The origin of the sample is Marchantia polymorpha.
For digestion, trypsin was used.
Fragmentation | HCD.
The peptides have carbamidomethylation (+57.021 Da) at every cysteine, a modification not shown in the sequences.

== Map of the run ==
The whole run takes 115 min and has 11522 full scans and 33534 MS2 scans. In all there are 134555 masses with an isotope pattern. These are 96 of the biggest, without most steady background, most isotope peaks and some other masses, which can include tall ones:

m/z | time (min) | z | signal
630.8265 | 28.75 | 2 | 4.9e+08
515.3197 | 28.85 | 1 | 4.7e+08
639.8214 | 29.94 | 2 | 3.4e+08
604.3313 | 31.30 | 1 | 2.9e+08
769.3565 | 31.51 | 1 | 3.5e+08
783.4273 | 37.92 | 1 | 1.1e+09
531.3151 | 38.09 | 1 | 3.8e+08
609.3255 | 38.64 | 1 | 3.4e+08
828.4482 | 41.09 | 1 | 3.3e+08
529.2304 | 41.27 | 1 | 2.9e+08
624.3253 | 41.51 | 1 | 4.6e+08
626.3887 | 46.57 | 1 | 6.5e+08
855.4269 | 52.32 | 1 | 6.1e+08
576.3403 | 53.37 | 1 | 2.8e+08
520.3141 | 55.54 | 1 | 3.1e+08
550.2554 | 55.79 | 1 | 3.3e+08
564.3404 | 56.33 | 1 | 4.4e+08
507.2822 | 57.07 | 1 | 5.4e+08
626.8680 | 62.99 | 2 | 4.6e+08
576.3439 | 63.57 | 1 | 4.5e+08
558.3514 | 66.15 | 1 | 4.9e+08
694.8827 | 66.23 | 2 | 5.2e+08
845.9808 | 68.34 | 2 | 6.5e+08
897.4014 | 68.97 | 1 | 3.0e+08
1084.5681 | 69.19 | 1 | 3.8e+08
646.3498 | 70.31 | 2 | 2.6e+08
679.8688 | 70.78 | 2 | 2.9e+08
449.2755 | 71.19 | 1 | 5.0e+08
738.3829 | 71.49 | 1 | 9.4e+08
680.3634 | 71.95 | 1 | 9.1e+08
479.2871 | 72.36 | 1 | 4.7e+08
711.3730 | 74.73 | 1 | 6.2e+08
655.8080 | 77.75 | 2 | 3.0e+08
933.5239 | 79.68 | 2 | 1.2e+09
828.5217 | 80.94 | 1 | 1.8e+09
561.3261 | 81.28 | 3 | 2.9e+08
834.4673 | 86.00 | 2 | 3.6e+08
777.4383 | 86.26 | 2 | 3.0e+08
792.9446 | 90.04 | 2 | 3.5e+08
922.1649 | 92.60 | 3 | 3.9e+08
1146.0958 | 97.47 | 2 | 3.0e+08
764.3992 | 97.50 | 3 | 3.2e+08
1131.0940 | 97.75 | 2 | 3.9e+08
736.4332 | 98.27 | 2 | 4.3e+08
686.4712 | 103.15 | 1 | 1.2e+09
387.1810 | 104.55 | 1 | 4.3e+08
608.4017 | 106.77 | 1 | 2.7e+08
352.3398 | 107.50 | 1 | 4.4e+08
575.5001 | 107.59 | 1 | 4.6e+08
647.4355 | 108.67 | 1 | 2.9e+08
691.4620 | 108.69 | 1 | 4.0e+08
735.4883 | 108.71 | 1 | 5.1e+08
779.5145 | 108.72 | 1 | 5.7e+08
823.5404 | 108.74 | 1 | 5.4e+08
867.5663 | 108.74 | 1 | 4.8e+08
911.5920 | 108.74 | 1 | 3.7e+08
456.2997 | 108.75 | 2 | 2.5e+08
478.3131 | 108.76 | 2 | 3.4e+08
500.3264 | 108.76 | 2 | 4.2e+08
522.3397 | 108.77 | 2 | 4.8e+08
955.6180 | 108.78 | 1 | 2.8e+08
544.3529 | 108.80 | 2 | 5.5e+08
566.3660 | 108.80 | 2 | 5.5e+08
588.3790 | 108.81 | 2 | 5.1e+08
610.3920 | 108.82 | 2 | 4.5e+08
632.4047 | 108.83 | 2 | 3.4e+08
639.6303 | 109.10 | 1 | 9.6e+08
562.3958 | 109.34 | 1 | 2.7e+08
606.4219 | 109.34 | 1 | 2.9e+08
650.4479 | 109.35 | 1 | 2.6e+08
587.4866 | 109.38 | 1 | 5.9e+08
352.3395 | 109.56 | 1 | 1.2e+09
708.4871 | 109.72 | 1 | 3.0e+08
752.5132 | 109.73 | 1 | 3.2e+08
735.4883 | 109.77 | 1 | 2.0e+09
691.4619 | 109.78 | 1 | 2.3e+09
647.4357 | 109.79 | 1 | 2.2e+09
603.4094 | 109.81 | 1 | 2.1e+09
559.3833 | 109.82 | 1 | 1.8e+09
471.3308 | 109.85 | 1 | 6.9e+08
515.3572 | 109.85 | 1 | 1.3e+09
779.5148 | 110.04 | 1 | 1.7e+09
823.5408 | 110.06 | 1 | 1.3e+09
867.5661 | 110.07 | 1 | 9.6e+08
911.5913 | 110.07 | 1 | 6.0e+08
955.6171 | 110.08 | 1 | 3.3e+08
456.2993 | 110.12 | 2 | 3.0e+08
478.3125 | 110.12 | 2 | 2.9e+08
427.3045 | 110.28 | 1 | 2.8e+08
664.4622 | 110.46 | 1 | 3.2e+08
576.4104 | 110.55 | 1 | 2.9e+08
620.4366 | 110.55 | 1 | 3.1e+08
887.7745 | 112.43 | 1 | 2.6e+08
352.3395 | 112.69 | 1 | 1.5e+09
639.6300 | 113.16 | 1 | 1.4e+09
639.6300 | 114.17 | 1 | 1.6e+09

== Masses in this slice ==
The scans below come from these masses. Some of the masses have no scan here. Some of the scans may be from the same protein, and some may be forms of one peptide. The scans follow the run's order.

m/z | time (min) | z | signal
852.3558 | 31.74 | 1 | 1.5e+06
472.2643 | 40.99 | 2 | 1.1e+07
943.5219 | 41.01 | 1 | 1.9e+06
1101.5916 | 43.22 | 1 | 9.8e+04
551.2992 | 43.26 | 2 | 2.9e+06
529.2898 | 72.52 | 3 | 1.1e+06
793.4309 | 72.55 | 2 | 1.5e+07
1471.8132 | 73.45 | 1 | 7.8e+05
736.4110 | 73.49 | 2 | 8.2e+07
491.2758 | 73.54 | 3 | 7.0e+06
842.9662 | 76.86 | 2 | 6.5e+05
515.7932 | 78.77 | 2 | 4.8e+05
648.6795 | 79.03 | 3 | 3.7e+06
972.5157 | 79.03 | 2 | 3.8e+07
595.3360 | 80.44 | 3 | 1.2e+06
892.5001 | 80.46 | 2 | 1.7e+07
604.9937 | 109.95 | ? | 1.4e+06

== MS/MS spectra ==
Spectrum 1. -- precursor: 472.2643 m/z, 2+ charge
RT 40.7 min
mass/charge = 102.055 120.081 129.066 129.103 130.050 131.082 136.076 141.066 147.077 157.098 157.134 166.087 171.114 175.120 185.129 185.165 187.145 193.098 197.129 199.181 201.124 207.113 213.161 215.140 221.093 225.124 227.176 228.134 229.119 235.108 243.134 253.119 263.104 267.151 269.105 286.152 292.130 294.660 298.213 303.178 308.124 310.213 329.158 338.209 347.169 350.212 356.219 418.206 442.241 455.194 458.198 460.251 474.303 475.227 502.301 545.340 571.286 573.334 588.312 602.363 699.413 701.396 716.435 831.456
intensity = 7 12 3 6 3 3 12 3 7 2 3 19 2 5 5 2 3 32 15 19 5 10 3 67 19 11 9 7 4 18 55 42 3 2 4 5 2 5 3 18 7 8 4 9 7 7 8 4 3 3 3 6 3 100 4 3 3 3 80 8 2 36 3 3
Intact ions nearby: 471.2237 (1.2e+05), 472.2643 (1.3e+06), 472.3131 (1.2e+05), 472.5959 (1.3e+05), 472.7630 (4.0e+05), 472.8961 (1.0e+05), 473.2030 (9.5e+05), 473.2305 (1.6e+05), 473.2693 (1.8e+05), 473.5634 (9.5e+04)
Interpreted peaks: 102.055 [a1]; 129.066 [y1-H2O]; 130.050 [y1-NH3]; 147.077 [y1]; 171.114 [int IG]; 199.181 [int LI-CO]; 215.140 [a2]; 225.124 [b2-H2O]; 227.176 [int LI]; 243.134 [b2]; 286.152 [y2-NH3]; 294.660 [y5++]; 303.178 [y2]; 329.158 [int GDR]; 338.209 [b3-H2O]; 356.219 [b3]; 418.206 [y3]; 442.241 [int IGDR]; 458.198 [y4-NH3]; 475.227 [y4]; 571.286 [y5-NH3]; 588.312 [y5]; 701.396 [y6]
Call: ELIIGDRQ
Reliability: 0.99

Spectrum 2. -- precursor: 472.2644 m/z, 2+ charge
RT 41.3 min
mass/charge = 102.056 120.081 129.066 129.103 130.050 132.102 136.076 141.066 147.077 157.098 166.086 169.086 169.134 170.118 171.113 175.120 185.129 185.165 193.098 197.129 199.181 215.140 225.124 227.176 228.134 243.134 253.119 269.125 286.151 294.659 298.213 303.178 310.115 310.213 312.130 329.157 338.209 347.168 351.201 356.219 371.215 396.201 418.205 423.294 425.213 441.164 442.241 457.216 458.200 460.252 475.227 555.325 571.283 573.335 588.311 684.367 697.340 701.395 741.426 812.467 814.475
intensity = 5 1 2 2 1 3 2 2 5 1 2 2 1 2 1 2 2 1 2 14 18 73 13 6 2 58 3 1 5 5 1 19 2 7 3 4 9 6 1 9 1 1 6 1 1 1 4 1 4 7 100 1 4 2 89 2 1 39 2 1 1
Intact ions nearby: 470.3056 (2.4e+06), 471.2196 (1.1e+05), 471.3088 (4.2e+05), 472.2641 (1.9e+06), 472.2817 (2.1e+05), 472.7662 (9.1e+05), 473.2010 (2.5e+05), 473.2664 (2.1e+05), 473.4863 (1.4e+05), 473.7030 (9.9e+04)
The same precursor as scan 1. The peaks in common include scan 1's b3, y1, y2, y3, y4, y5, y5++ and y6.
Interpreted peaks: 102.056 [a1]; 129.066 [y1-H2O]; 130.050 [y1-NH3]; 147.077 [y1]; 171.113 [int IG]; 199.181 [int LI-CO]; 215.140 [a2]; 225.124 [b2-H2O]; 227.176 [int LI]; 243.134 [b2]; 286.151 [y2-NH3]; 294.659 [y5++]; 303.178 [y2]; 329.157 [int GDR]; 338.209 [b3-H2O]; 351.201 [y6++]; 356.219 [b3]; 418.205 [y3]; 442.241 [int IGDR]; 457.216 [y4-H2O]; 458.200 [y4-NH3]; 475.227 [y4]; 571.283 [y5-NH3]; 588.311 [y5]; 684.367 [y6-NH3]; 701.395 [y6]; 814.475 [y7]
Call: ELIIGDRQ
Reliability: 0.99

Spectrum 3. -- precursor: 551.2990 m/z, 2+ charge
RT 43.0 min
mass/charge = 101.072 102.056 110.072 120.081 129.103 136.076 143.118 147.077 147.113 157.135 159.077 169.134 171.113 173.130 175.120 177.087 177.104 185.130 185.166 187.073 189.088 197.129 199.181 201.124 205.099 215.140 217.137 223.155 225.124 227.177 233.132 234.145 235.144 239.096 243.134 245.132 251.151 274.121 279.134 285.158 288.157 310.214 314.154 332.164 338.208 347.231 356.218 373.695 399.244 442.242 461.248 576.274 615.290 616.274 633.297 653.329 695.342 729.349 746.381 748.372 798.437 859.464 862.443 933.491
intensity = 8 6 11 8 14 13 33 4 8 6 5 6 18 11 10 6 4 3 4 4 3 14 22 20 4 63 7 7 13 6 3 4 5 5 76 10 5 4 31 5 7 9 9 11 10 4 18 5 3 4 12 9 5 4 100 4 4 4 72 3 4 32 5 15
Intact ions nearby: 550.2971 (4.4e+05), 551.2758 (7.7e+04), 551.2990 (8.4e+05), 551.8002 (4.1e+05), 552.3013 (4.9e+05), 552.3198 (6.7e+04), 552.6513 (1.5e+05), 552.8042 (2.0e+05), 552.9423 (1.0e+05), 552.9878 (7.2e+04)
Compared with scan 2, the neutral mass is about 158.07 Da heavier. Shared peaks include that scan's b2 and b3. Shifted by that mass, divided by the ion's charge: scan 2's y2 to 461.248 (y4 here), y3 to 576.274 (y5 here), y4 to 633.297 (y6 here), y5 to 746.381 (y7 here), y5++ to 373.695 (y7++ here).
Interpreted peaks: 101.072 [Imm-Q]; 102.056 [a1]; 143.118 [int IG-CO]; 159.077 [y2-H2O]; 171.113 [int IG]; 177.087 [y2]; 199.181 [int LI-CO]; 215.140 [a2]; 225.124 [b2-H2O]; 227.177 [int LI]; 243.134 [b2]; 338.208 [b3-H2O]; 356.218 [b3]; 373.695 [y7++]; 442.242 [int IGDR]; 461.248 [y4]; 576.274 [y5]; 615.290 [y6-H2O]; 616.274 [y6-NH3]; 633.297 [y6]; 729.349 [y7-NH3]; 746.381 [y7]; 859.464 [y8]
Call: ELIIGDRQTG
Reliability: 0.99

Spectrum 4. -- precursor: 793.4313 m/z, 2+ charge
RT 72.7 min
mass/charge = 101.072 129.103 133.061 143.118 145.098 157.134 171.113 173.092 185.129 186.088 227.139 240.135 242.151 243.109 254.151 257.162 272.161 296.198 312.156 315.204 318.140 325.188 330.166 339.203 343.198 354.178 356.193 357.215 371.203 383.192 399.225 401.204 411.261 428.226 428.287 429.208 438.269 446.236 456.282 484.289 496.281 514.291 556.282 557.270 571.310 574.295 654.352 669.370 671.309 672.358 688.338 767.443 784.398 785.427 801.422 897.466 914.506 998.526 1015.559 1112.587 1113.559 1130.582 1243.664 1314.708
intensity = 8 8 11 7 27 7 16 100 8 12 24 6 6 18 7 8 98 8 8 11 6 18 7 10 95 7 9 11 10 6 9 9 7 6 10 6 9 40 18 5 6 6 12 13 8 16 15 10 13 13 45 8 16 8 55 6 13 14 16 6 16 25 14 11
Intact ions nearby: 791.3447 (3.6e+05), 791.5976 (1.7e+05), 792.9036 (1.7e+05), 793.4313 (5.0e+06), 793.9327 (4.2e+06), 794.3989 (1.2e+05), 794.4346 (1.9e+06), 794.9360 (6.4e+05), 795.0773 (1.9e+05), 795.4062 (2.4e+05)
Interpreted peaks: 101.072 [Imm-Q]; 133.061 [y1]; 143.118 [int AV-CO]; 145.098 [a2]; 157.134 [int AI-CO]; 171.113 [int AV]; 173.092 [b2]; 185.129 [int AI]; 186.088 [int GQ]; 242.151 [int AVA]; 243.109 [y2-H2O]; 254.151 [b3-H2O]; 257.162 [int QK]; 272.161 [b3]; 312.156 [int IDT-H2O]; 315.204 [a4]; 318.140 [y3]; 325.188 [b4-H2O]; 330.166 [int IDT]; 343.198 [b4]; 356.193 [int LNQ]; 371.203 [int NQK]; 399.225 [int VAID]; 401.204 [int AIDT]; 428.226 [y4-H2O]; 428.287 [a5]; 429.208 [y4-NH3]; 438.269 [b5-H2O]; 446.236 [y4]; 456.282 [b5]; 484.289 [int LNQK]; 557.270 [y5-NH3]; 571.310 [b6]; 574.295 [y5]; 654.352 [b7-H2O]; 671.309 [y6-NH3]; 672.358 [b7]; 688.338 [y6]; 784.398 [y7-NH3]; 801.422 [y7]; 914.506 [y8]; 998.526 [y9-NH3]; 1015.559 [y9]; 1113.559 [y10-NH3]; 1130.582 [y10]; 1243.664 [y11]; 1314.708 [y12]
Call: TAVAIDTILNQKGQN
Reliability: 0.99

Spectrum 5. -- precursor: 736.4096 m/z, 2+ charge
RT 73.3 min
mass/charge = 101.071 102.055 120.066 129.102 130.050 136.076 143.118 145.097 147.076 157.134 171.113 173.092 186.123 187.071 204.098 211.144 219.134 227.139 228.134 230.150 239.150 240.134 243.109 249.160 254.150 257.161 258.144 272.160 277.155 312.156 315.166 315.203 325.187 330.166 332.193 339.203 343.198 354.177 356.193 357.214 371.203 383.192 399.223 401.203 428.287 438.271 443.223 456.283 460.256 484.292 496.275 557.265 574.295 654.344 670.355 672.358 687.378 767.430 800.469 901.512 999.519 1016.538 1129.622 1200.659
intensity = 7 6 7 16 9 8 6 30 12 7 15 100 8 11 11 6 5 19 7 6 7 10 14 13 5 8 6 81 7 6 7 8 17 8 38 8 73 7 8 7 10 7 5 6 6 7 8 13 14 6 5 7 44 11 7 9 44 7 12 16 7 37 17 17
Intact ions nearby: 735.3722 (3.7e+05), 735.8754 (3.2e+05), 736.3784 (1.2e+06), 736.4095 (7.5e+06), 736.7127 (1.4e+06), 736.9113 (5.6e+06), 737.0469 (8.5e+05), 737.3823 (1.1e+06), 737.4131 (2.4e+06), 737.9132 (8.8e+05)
Relative to scan 4, the neutral mass is about 114.04 Da lighter. Recurring here: that scan's b2, b3, b4, b5 and b7. Shifted by that mass: scan 4's y3 to 204.098 (y2 here), y4 to 332.193 (y3 here), y5 to 460.256 (y4 here), y6 to 574.295 (y5 here), y7 to 687.378 (y6 here).
Interpreted peaks: 101.071 [Imm-Q]; 130.050 [y1-NH3]; 143.118 [int AV-CO]; 145.097 [a2]; 147.076 [y1]; 171.113 [int AV]; 173.092 [b2]; 186.123 [int KG]; 187.071 [y2-NH3]; 204.098 [y2]; 228.134 [int LN]; 243.109 [int NQ]; 254.150 [b3-H2O]; 257.161 [int QK]; 272.160 [b3]; 312.156 [int IDT-H2O]; 315.166 [y3-NH3]; 315.203 [a4]; 325.187 [b4-H2O]; 330.166 [int IDT]; 332.193 [y3]; 343.198 [b4]; 356.193 [int LNQ]; 371.203 [int NQK]; 399.223 [int VAID]; 401.203 [int AIDT]; 428.287 [a5]; 438.271 [b5-H2O]; 443.223 [y4-NH3]; 456.283 [b5]; 460.256 [y4]; 484.292 [int LNQK]; 557.265 [y5-NH3]; 574.295 [y5]; 654.344 [b7-H2O]; 670.355 [y6-NH3]; 672.358 [b7]; 687.378 [y6]; 767.430 [b8-H2O]; 800.469 [y7]; 901.512 [y8]; 999.519 [y9-NH3]; 1016.538 [y9]; 1129.622 [y10]; 1200.659 [y11]
Call: TAVAIDTILNQKGQ
Reliability: 0.99

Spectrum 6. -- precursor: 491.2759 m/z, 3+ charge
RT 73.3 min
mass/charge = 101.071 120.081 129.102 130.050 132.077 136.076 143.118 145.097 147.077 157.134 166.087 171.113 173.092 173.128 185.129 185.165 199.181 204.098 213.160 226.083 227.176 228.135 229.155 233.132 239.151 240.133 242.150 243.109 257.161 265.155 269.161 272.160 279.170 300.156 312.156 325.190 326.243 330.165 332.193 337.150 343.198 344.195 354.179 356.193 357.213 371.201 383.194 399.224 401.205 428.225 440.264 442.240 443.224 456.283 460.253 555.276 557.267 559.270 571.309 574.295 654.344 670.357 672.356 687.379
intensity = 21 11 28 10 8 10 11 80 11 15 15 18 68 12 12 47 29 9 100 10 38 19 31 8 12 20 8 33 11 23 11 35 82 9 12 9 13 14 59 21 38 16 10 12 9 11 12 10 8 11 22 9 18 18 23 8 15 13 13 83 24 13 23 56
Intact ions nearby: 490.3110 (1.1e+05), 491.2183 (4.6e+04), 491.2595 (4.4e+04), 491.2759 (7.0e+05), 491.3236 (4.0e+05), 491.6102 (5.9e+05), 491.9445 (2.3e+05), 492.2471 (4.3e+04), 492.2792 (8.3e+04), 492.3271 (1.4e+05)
The same neutral mass as scan 5, at another charge and at about the same time. The peaks in common include scan 5's b5, b7, y1, y2, y3, y4, y5 and y6.
Interpreted peaks: 101.071 [Imm-Q]; 130.050 [y1-NH3]; 143.118 [int AV-CO]; 145.097 [a2]; 147.077 [y1]; 157.134 [int AI-CO]; 171.113 [int AV]; 173.092 [b2]; 185.129 [int AI]; 199.181 [int IL-CO]; 204.098 [y2]; 227.176 [int IL]; 228.135 [int LN]; 242.150 [int AVA]; 243.109 [int NQ]; 257.161 [int QK]; 272.160 [b3]; 300.156 [int AID]; 312.156 [int IDT-H2O]; 325.190 [b4-H2O]; 330.165 [int IDT]; 332.193 [y3]; 343.198 [b4]; 344.195 [y6++]; 356.193 [int LNQ]; 371.201 [int NQK]; 399.224 [int VAID]; 401.205 [int AIDT]; 428.225 [int NQKG]; 442.240 [y4-H2O]; 443.224 [y4-NH3]; 456.283 [b5]; 460.253 [y4]; 557.267 [y5-NH3]; 571.309 [b6]; 574.295 [y5]; 654.344 [b7-H2O]; 670.357 [y6-NH3]; 672.356 [b7]; 687.379 [y6]
Call: TAVAIDTILNQKGQ
Reliability: 0.99

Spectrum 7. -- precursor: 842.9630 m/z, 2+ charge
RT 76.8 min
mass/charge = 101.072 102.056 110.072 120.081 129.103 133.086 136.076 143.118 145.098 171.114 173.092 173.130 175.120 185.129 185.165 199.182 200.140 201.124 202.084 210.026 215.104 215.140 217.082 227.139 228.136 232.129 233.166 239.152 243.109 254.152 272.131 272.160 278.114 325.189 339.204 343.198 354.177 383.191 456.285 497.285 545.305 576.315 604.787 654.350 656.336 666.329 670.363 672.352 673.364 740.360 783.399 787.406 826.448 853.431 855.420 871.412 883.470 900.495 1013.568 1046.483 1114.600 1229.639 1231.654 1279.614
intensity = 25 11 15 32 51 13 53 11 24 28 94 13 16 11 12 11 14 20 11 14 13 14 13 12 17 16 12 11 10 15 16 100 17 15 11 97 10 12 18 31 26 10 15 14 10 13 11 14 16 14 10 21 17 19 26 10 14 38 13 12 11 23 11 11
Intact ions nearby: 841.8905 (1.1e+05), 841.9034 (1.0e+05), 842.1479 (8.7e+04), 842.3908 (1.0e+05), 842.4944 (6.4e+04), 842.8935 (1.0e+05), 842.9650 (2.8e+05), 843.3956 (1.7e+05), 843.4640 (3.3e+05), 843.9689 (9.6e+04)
Relative to scan 4, this peptide measures about 99.06 Da heavier. Shared peaks include that scan's b2, b3, b4, b5 and b7. Shifted by that mass: scan 4's y1 to 232.129 (y2 here), y4 to 545.305 (y5 here), y5 to 673.364 (y6 here), y6 to 787.406 (y7 here), y7 to 900.495 (y8 here).
Interpreted peaks: 101.072 [Imm-Q]; 143.118 [int AV-CO]; 145.098 [a2]; 171.114 [int AV]; 173.092 [b2]; 185.129 [int AI]; 200.140 [int LN-CO]; 215.104 [y2-NH3]; 215.140 [int TI]; 217.082 [int DT]; 228.136 [int LN]; 232.129 [y2]; 243.109 [int NQ]; 254.152 [b3-H2O]; 272.160 [b3]; 325.189 [b4-H2O]; 343.198 [b4]; 456.285 [b5]; 545.305 [y5]; 654.350 [b7-H2O]; 656.336 [y6-NH3]; 672.352 [b7]; 673.364 [y6]; 787.406 [y7]; 883.470 [y8-NH3]; 900.495 [y8]; 1013.568 [y9]; 1229.639 [y11]
Call: TAVAIDTILNQKGQNV
Reliability: 0.99

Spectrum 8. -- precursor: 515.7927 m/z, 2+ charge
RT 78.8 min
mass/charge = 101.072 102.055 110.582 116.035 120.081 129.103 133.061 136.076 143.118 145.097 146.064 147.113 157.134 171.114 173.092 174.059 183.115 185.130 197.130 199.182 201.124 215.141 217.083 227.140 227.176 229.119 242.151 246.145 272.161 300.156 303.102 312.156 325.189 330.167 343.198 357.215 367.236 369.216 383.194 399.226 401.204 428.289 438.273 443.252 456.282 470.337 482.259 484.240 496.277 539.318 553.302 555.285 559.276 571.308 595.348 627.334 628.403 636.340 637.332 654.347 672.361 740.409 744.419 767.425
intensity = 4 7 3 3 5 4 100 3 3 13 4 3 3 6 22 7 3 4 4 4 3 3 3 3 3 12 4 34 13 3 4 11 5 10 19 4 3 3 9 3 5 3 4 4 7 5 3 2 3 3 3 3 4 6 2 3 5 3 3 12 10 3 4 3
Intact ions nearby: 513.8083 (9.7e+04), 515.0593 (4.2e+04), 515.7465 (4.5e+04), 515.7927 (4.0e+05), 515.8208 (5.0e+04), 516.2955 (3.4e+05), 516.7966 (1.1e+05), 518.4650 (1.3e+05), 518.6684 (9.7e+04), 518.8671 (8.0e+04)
Relative to scan 5, this peptide measures about 441.23 Da lighter. The peaks in common include that scan's b2, b3, b4, b5 and b7. Shifted by that mass: that scan's y5 to 133.061 (y1 here), y6 to 246.145 (y2 here).
Interpreted peaks: 116.035 [y1-NH3]; 133.061 [y1]; 143.118 [int AV-CO]; 145.097 [a2]; 157.134 [int AI-CO]; 171.114 [int AV]; 173.092 [b2]; 185.130 [int AI]; 197.130 [int TI-H2O]; 199.182 [int IL-CO]; 215.141 [int TI]; 217.083 [int DT]; 227.176 [int IL]; 229.119 [y2-NH3]; 242.151 [int AVA]; 246.145 [y2]; 272.161 [b3]; 300.156 [int AID]; 312.156 [int IDT-H2O]; 325.189 [b4-H2O]; 330.167 [int IDT]; 343.198 [b4]; 399.226 [int VAID]; 401.204 [int AIDT]; 428.289 [a5]; 438.273 [b5-H2O]; 443.252 [y4-NH3]; 456.282 [b5]; 553.302 [b6-H2O]; 571.308 [b6]; 654.347 [b7-H2O]; 672.361 [b7]; 767.425 [b8-H2O]
Call: TAVAIDTILN
Reliability: 0.99

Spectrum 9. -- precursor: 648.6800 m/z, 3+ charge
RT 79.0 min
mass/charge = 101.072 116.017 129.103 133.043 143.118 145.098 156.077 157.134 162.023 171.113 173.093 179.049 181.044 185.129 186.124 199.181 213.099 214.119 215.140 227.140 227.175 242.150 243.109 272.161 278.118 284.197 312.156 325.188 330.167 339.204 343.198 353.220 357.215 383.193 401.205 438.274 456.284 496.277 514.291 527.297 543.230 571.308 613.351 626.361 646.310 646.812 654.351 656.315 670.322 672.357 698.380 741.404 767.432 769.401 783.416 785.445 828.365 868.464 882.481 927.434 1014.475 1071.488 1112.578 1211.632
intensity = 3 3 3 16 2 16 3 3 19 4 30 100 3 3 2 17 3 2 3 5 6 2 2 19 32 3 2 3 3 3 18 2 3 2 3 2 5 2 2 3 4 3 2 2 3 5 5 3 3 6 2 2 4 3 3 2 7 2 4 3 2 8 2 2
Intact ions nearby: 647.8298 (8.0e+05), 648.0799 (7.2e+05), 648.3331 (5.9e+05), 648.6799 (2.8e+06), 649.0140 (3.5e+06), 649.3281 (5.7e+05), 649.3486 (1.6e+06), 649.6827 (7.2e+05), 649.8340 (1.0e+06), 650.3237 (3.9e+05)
Relative to scan 7, this peptide measures about 259.11 Da heavier. Recurring here: scan 7's b2, b3, b4, b5 and b7.
Interpreted peaks: 101.072 [Imm-Q]; 133.043 [Imm-C(cam)]; 143.118 [int AV-CO]; 145.098 [a2]; 157.134 [int AI-CO]; 171.113 [int AV]; 173.093 [b2]; 179.049 [y1]; 185.129 [int AI]; 186.124 [int KG]; 199.181 [int IL-CO]; 214.119 [int NV]; 215.140 [int TI]; 227.175 [int IL]; 242.150 [int AVA]; 243.109 [int NQ]; 272.161 [b3]; 278.118 [y2]; 284.197 [int VAI]; 312.156 [int IDT-H2O]; 325.188 [b4-H2O]; 330.167 [int IDT]; 343.198 [b4]; 401.205 [int AIDT]; 438.274 [b5-H2O]; 456.284 [b5]; 571.308 [b6]; 654.351 [b7-H2O]; 672.357 [b7]; 767.432 [b8-H2O]; 785.445 [b8]
Call: TAVAIDTILNQKGQNVVC
Reliability: 0.99

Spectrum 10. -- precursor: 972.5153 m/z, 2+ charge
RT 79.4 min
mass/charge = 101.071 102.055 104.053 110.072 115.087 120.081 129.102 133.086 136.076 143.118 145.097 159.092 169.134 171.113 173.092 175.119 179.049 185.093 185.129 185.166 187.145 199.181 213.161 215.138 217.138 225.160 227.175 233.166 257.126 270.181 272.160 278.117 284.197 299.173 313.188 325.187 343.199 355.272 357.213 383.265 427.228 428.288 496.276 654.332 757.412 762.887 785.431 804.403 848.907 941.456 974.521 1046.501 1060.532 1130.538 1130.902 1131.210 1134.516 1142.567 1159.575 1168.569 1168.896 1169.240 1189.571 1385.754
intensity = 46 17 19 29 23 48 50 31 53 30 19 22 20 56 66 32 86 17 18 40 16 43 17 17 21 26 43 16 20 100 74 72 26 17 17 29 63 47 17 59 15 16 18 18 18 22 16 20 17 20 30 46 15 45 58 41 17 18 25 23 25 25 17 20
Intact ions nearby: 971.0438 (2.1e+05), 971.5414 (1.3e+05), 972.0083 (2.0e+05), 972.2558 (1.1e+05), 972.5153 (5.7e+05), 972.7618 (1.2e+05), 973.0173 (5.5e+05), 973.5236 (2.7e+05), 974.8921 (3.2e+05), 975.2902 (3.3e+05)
Same neutral mass as scan 9, in a different charge state and at about the same time. The peaks in common include scan 9's b2, b3, b4, b8, y1 and y2.
Interpreted peaks: 101.071 [Imm-Q]; 145.097 [a2]; 173.092 [b2]; 179.049 [y1]; 272.160 [b3]; 278.117 [y2]; 284.197 [int VAI]; 313.188 [int NVV]; 325.187 [b4-H2O]; 343.199 [b4]; 785.431 [b8]; 804.403 [y7]; 1046.501 [y9]; 1142.567 [y10-NH3]; 1159.575 [y10]
Call: TAVAIDTILNQKGQNVVC
Reliability: 0.90

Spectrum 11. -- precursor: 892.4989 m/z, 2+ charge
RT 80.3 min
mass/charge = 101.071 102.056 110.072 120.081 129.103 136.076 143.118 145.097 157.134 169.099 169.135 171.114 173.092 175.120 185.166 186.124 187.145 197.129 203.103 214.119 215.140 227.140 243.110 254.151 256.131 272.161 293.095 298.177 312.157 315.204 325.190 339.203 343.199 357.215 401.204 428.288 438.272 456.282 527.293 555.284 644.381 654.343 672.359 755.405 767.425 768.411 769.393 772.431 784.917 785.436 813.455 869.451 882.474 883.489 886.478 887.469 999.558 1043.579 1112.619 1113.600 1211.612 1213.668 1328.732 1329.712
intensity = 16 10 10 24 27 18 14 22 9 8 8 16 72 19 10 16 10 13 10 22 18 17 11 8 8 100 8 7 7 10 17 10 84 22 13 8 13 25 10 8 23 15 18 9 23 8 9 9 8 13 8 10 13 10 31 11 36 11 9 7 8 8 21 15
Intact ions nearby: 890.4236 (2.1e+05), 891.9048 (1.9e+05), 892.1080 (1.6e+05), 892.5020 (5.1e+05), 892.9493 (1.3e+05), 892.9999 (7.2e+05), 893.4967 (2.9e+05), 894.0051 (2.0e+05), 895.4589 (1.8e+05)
Compared with scan 7, this peptide measures about 99.07 Da heavier. The peaks in common include that scan's b2, b3, b4, b5 and b7. Moved by the same mass: scan 7's y5 to 644.381 (y6 here), y6 to 772.431 (y7 here), y7 to 886.478 (y8 here), y8 to 999.558 (y9 here), y11 to 1328.732 (y12 here).
Interpreted peaks: 101.071 [Imm-Q]; 143.118 [int AV-CO]; 145.097 [a2]; 171.114 [int AV]; 173.092 [b2]; 186.124 [int KG]; 187.145 [int TI-CO]; 197.129 [int TI-H2O]; 214.119 [int NV]; 215.140 [int TI]; 243.110 [int NQ]; 254.151 [b3-H2O]; 272.161 [b3]; 315.204 [a4]; 325.190 [b4-H2O]; 343.199 [b4]; 401.204 [int AIDT]; 428.288 [a5]; 438.272 [b5-H2O]; 456.282 [b5]; 644.381 [y6]; 654.343 [b7-H2O]; 672.359 [b7]; 755.405 [y7-NH3]; 767.425 [b8-H2O]; 772.431 [y7]; 785.436 [b8]; 869.451 [y8-NH3]; 883.489 [precursor-H2O++]; 886.478 [y8]; 999.558 [y9]; 1328.732 [y12]
Call: TAVAIDTILNQKGQNVV
Reliability: 0.99

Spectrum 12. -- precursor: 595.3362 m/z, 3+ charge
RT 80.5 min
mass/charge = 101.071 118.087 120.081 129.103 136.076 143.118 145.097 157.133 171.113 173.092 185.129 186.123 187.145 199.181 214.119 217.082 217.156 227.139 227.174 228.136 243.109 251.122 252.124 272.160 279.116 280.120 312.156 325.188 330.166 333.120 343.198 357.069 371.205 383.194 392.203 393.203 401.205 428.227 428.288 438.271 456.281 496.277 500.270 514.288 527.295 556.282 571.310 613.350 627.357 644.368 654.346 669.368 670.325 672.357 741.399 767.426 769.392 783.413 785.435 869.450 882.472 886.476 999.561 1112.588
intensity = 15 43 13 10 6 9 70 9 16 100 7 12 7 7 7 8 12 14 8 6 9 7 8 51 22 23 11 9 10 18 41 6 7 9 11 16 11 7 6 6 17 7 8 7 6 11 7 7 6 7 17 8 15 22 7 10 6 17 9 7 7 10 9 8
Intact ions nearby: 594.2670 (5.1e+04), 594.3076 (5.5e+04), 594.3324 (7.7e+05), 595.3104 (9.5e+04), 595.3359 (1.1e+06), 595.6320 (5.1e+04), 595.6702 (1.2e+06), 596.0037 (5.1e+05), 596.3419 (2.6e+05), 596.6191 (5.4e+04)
Same neutral mass as scan 11, at another charge and at about the same time. The peaks in common include scan 11's b3, b4, b5, b7, b8, y6, y8 and y9.
Interpreted peaks: 101.071 [Imm-Q]; 118.087 [y1]; 143.118 [int AV-CO]; 145.097 [a2]; 157.133 [int AI-CO]; 171.113 [int AV]; 173.092 [b2]; 185.129 [int AI]; 186.123 [int KG]; 199.181 [int IL-CO]; 214.119 [int NV]; 217.082 [int DT]; 217.156 [y2]; 227.174 [int IL]; 228.136 [int LN]; 243.109 [int NQ]; 272.160 [b3]; 312.156 [int IDT-H2O]; 325.188 [b4-H2O]; 330.166 [int IDT]; 343.198 [b4]; 371.205 [int NQK]; 401.205 [int AIDT]; 428.227 [int NQKG]; 428.288 [a5]; 438.271 [b5-H2O]; 456.281 [b5]; 571.310 [b6]; 644.368 [y6]; 654.346 [b7-H2O]; 672.357 [b7]; 767.426 [b8-H2O]; 785.435 [b8]; 869.450 [y8-NH3]; 886.476 [y8]; 999.561 [y9]
Call: TAVAIDTILNQKGQNVV
Reliability: 0.99

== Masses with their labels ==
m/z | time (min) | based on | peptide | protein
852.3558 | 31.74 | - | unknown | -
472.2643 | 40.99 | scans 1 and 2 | ELIIGDRQ | atpA
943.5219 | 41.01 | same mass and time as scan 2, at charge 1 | ELIIGDRQ | atpA
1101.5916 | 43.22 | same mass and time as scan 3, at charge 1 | ELIIGDRQTG | atpA
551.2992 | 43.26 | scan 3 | ELIIGDRQTG | atpA
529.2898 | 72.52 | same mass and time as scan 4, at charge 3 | TAVAIDTILNQKGQN | atpA
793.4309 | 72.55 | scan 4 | TAVAIDTILNQKGQN | atpA
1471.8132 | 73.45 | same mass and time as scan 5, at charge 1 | TAVAIDTILNQKGQ | atpA
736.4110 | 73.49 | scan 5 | TAVAIDTILNQKGQ | atpA
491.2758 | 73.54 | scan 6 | TAVAIDTILNQKGQ | atpA
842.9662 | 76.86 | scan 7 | TAVAIDTILNQKGQNV | atpA
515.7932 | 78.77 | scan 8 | TAVAIDTILN | atpA
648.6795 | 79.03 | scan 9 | TAVAIDTILNQKGQNVVC | atpA
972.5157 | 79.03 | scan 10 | TAVAIDTILNQKGQNVVC | atpA
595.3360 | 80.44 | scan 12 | TAVAIDTILNQKGQNVV | atpA
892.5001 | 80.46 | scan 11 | TAVAIDTILNQKGQNVV | atpA
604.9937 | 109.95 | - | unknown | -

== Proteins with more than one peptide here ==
- Scans 1, 2, 3, 4, 5, 6, 7, 8, 9, 10, 11 and 12: 8 peptides of ATP synthase subunit alpha, chloroplastic (atpA, P06283). These scans cover residues 166-175 and 177-194 of its 507 residues.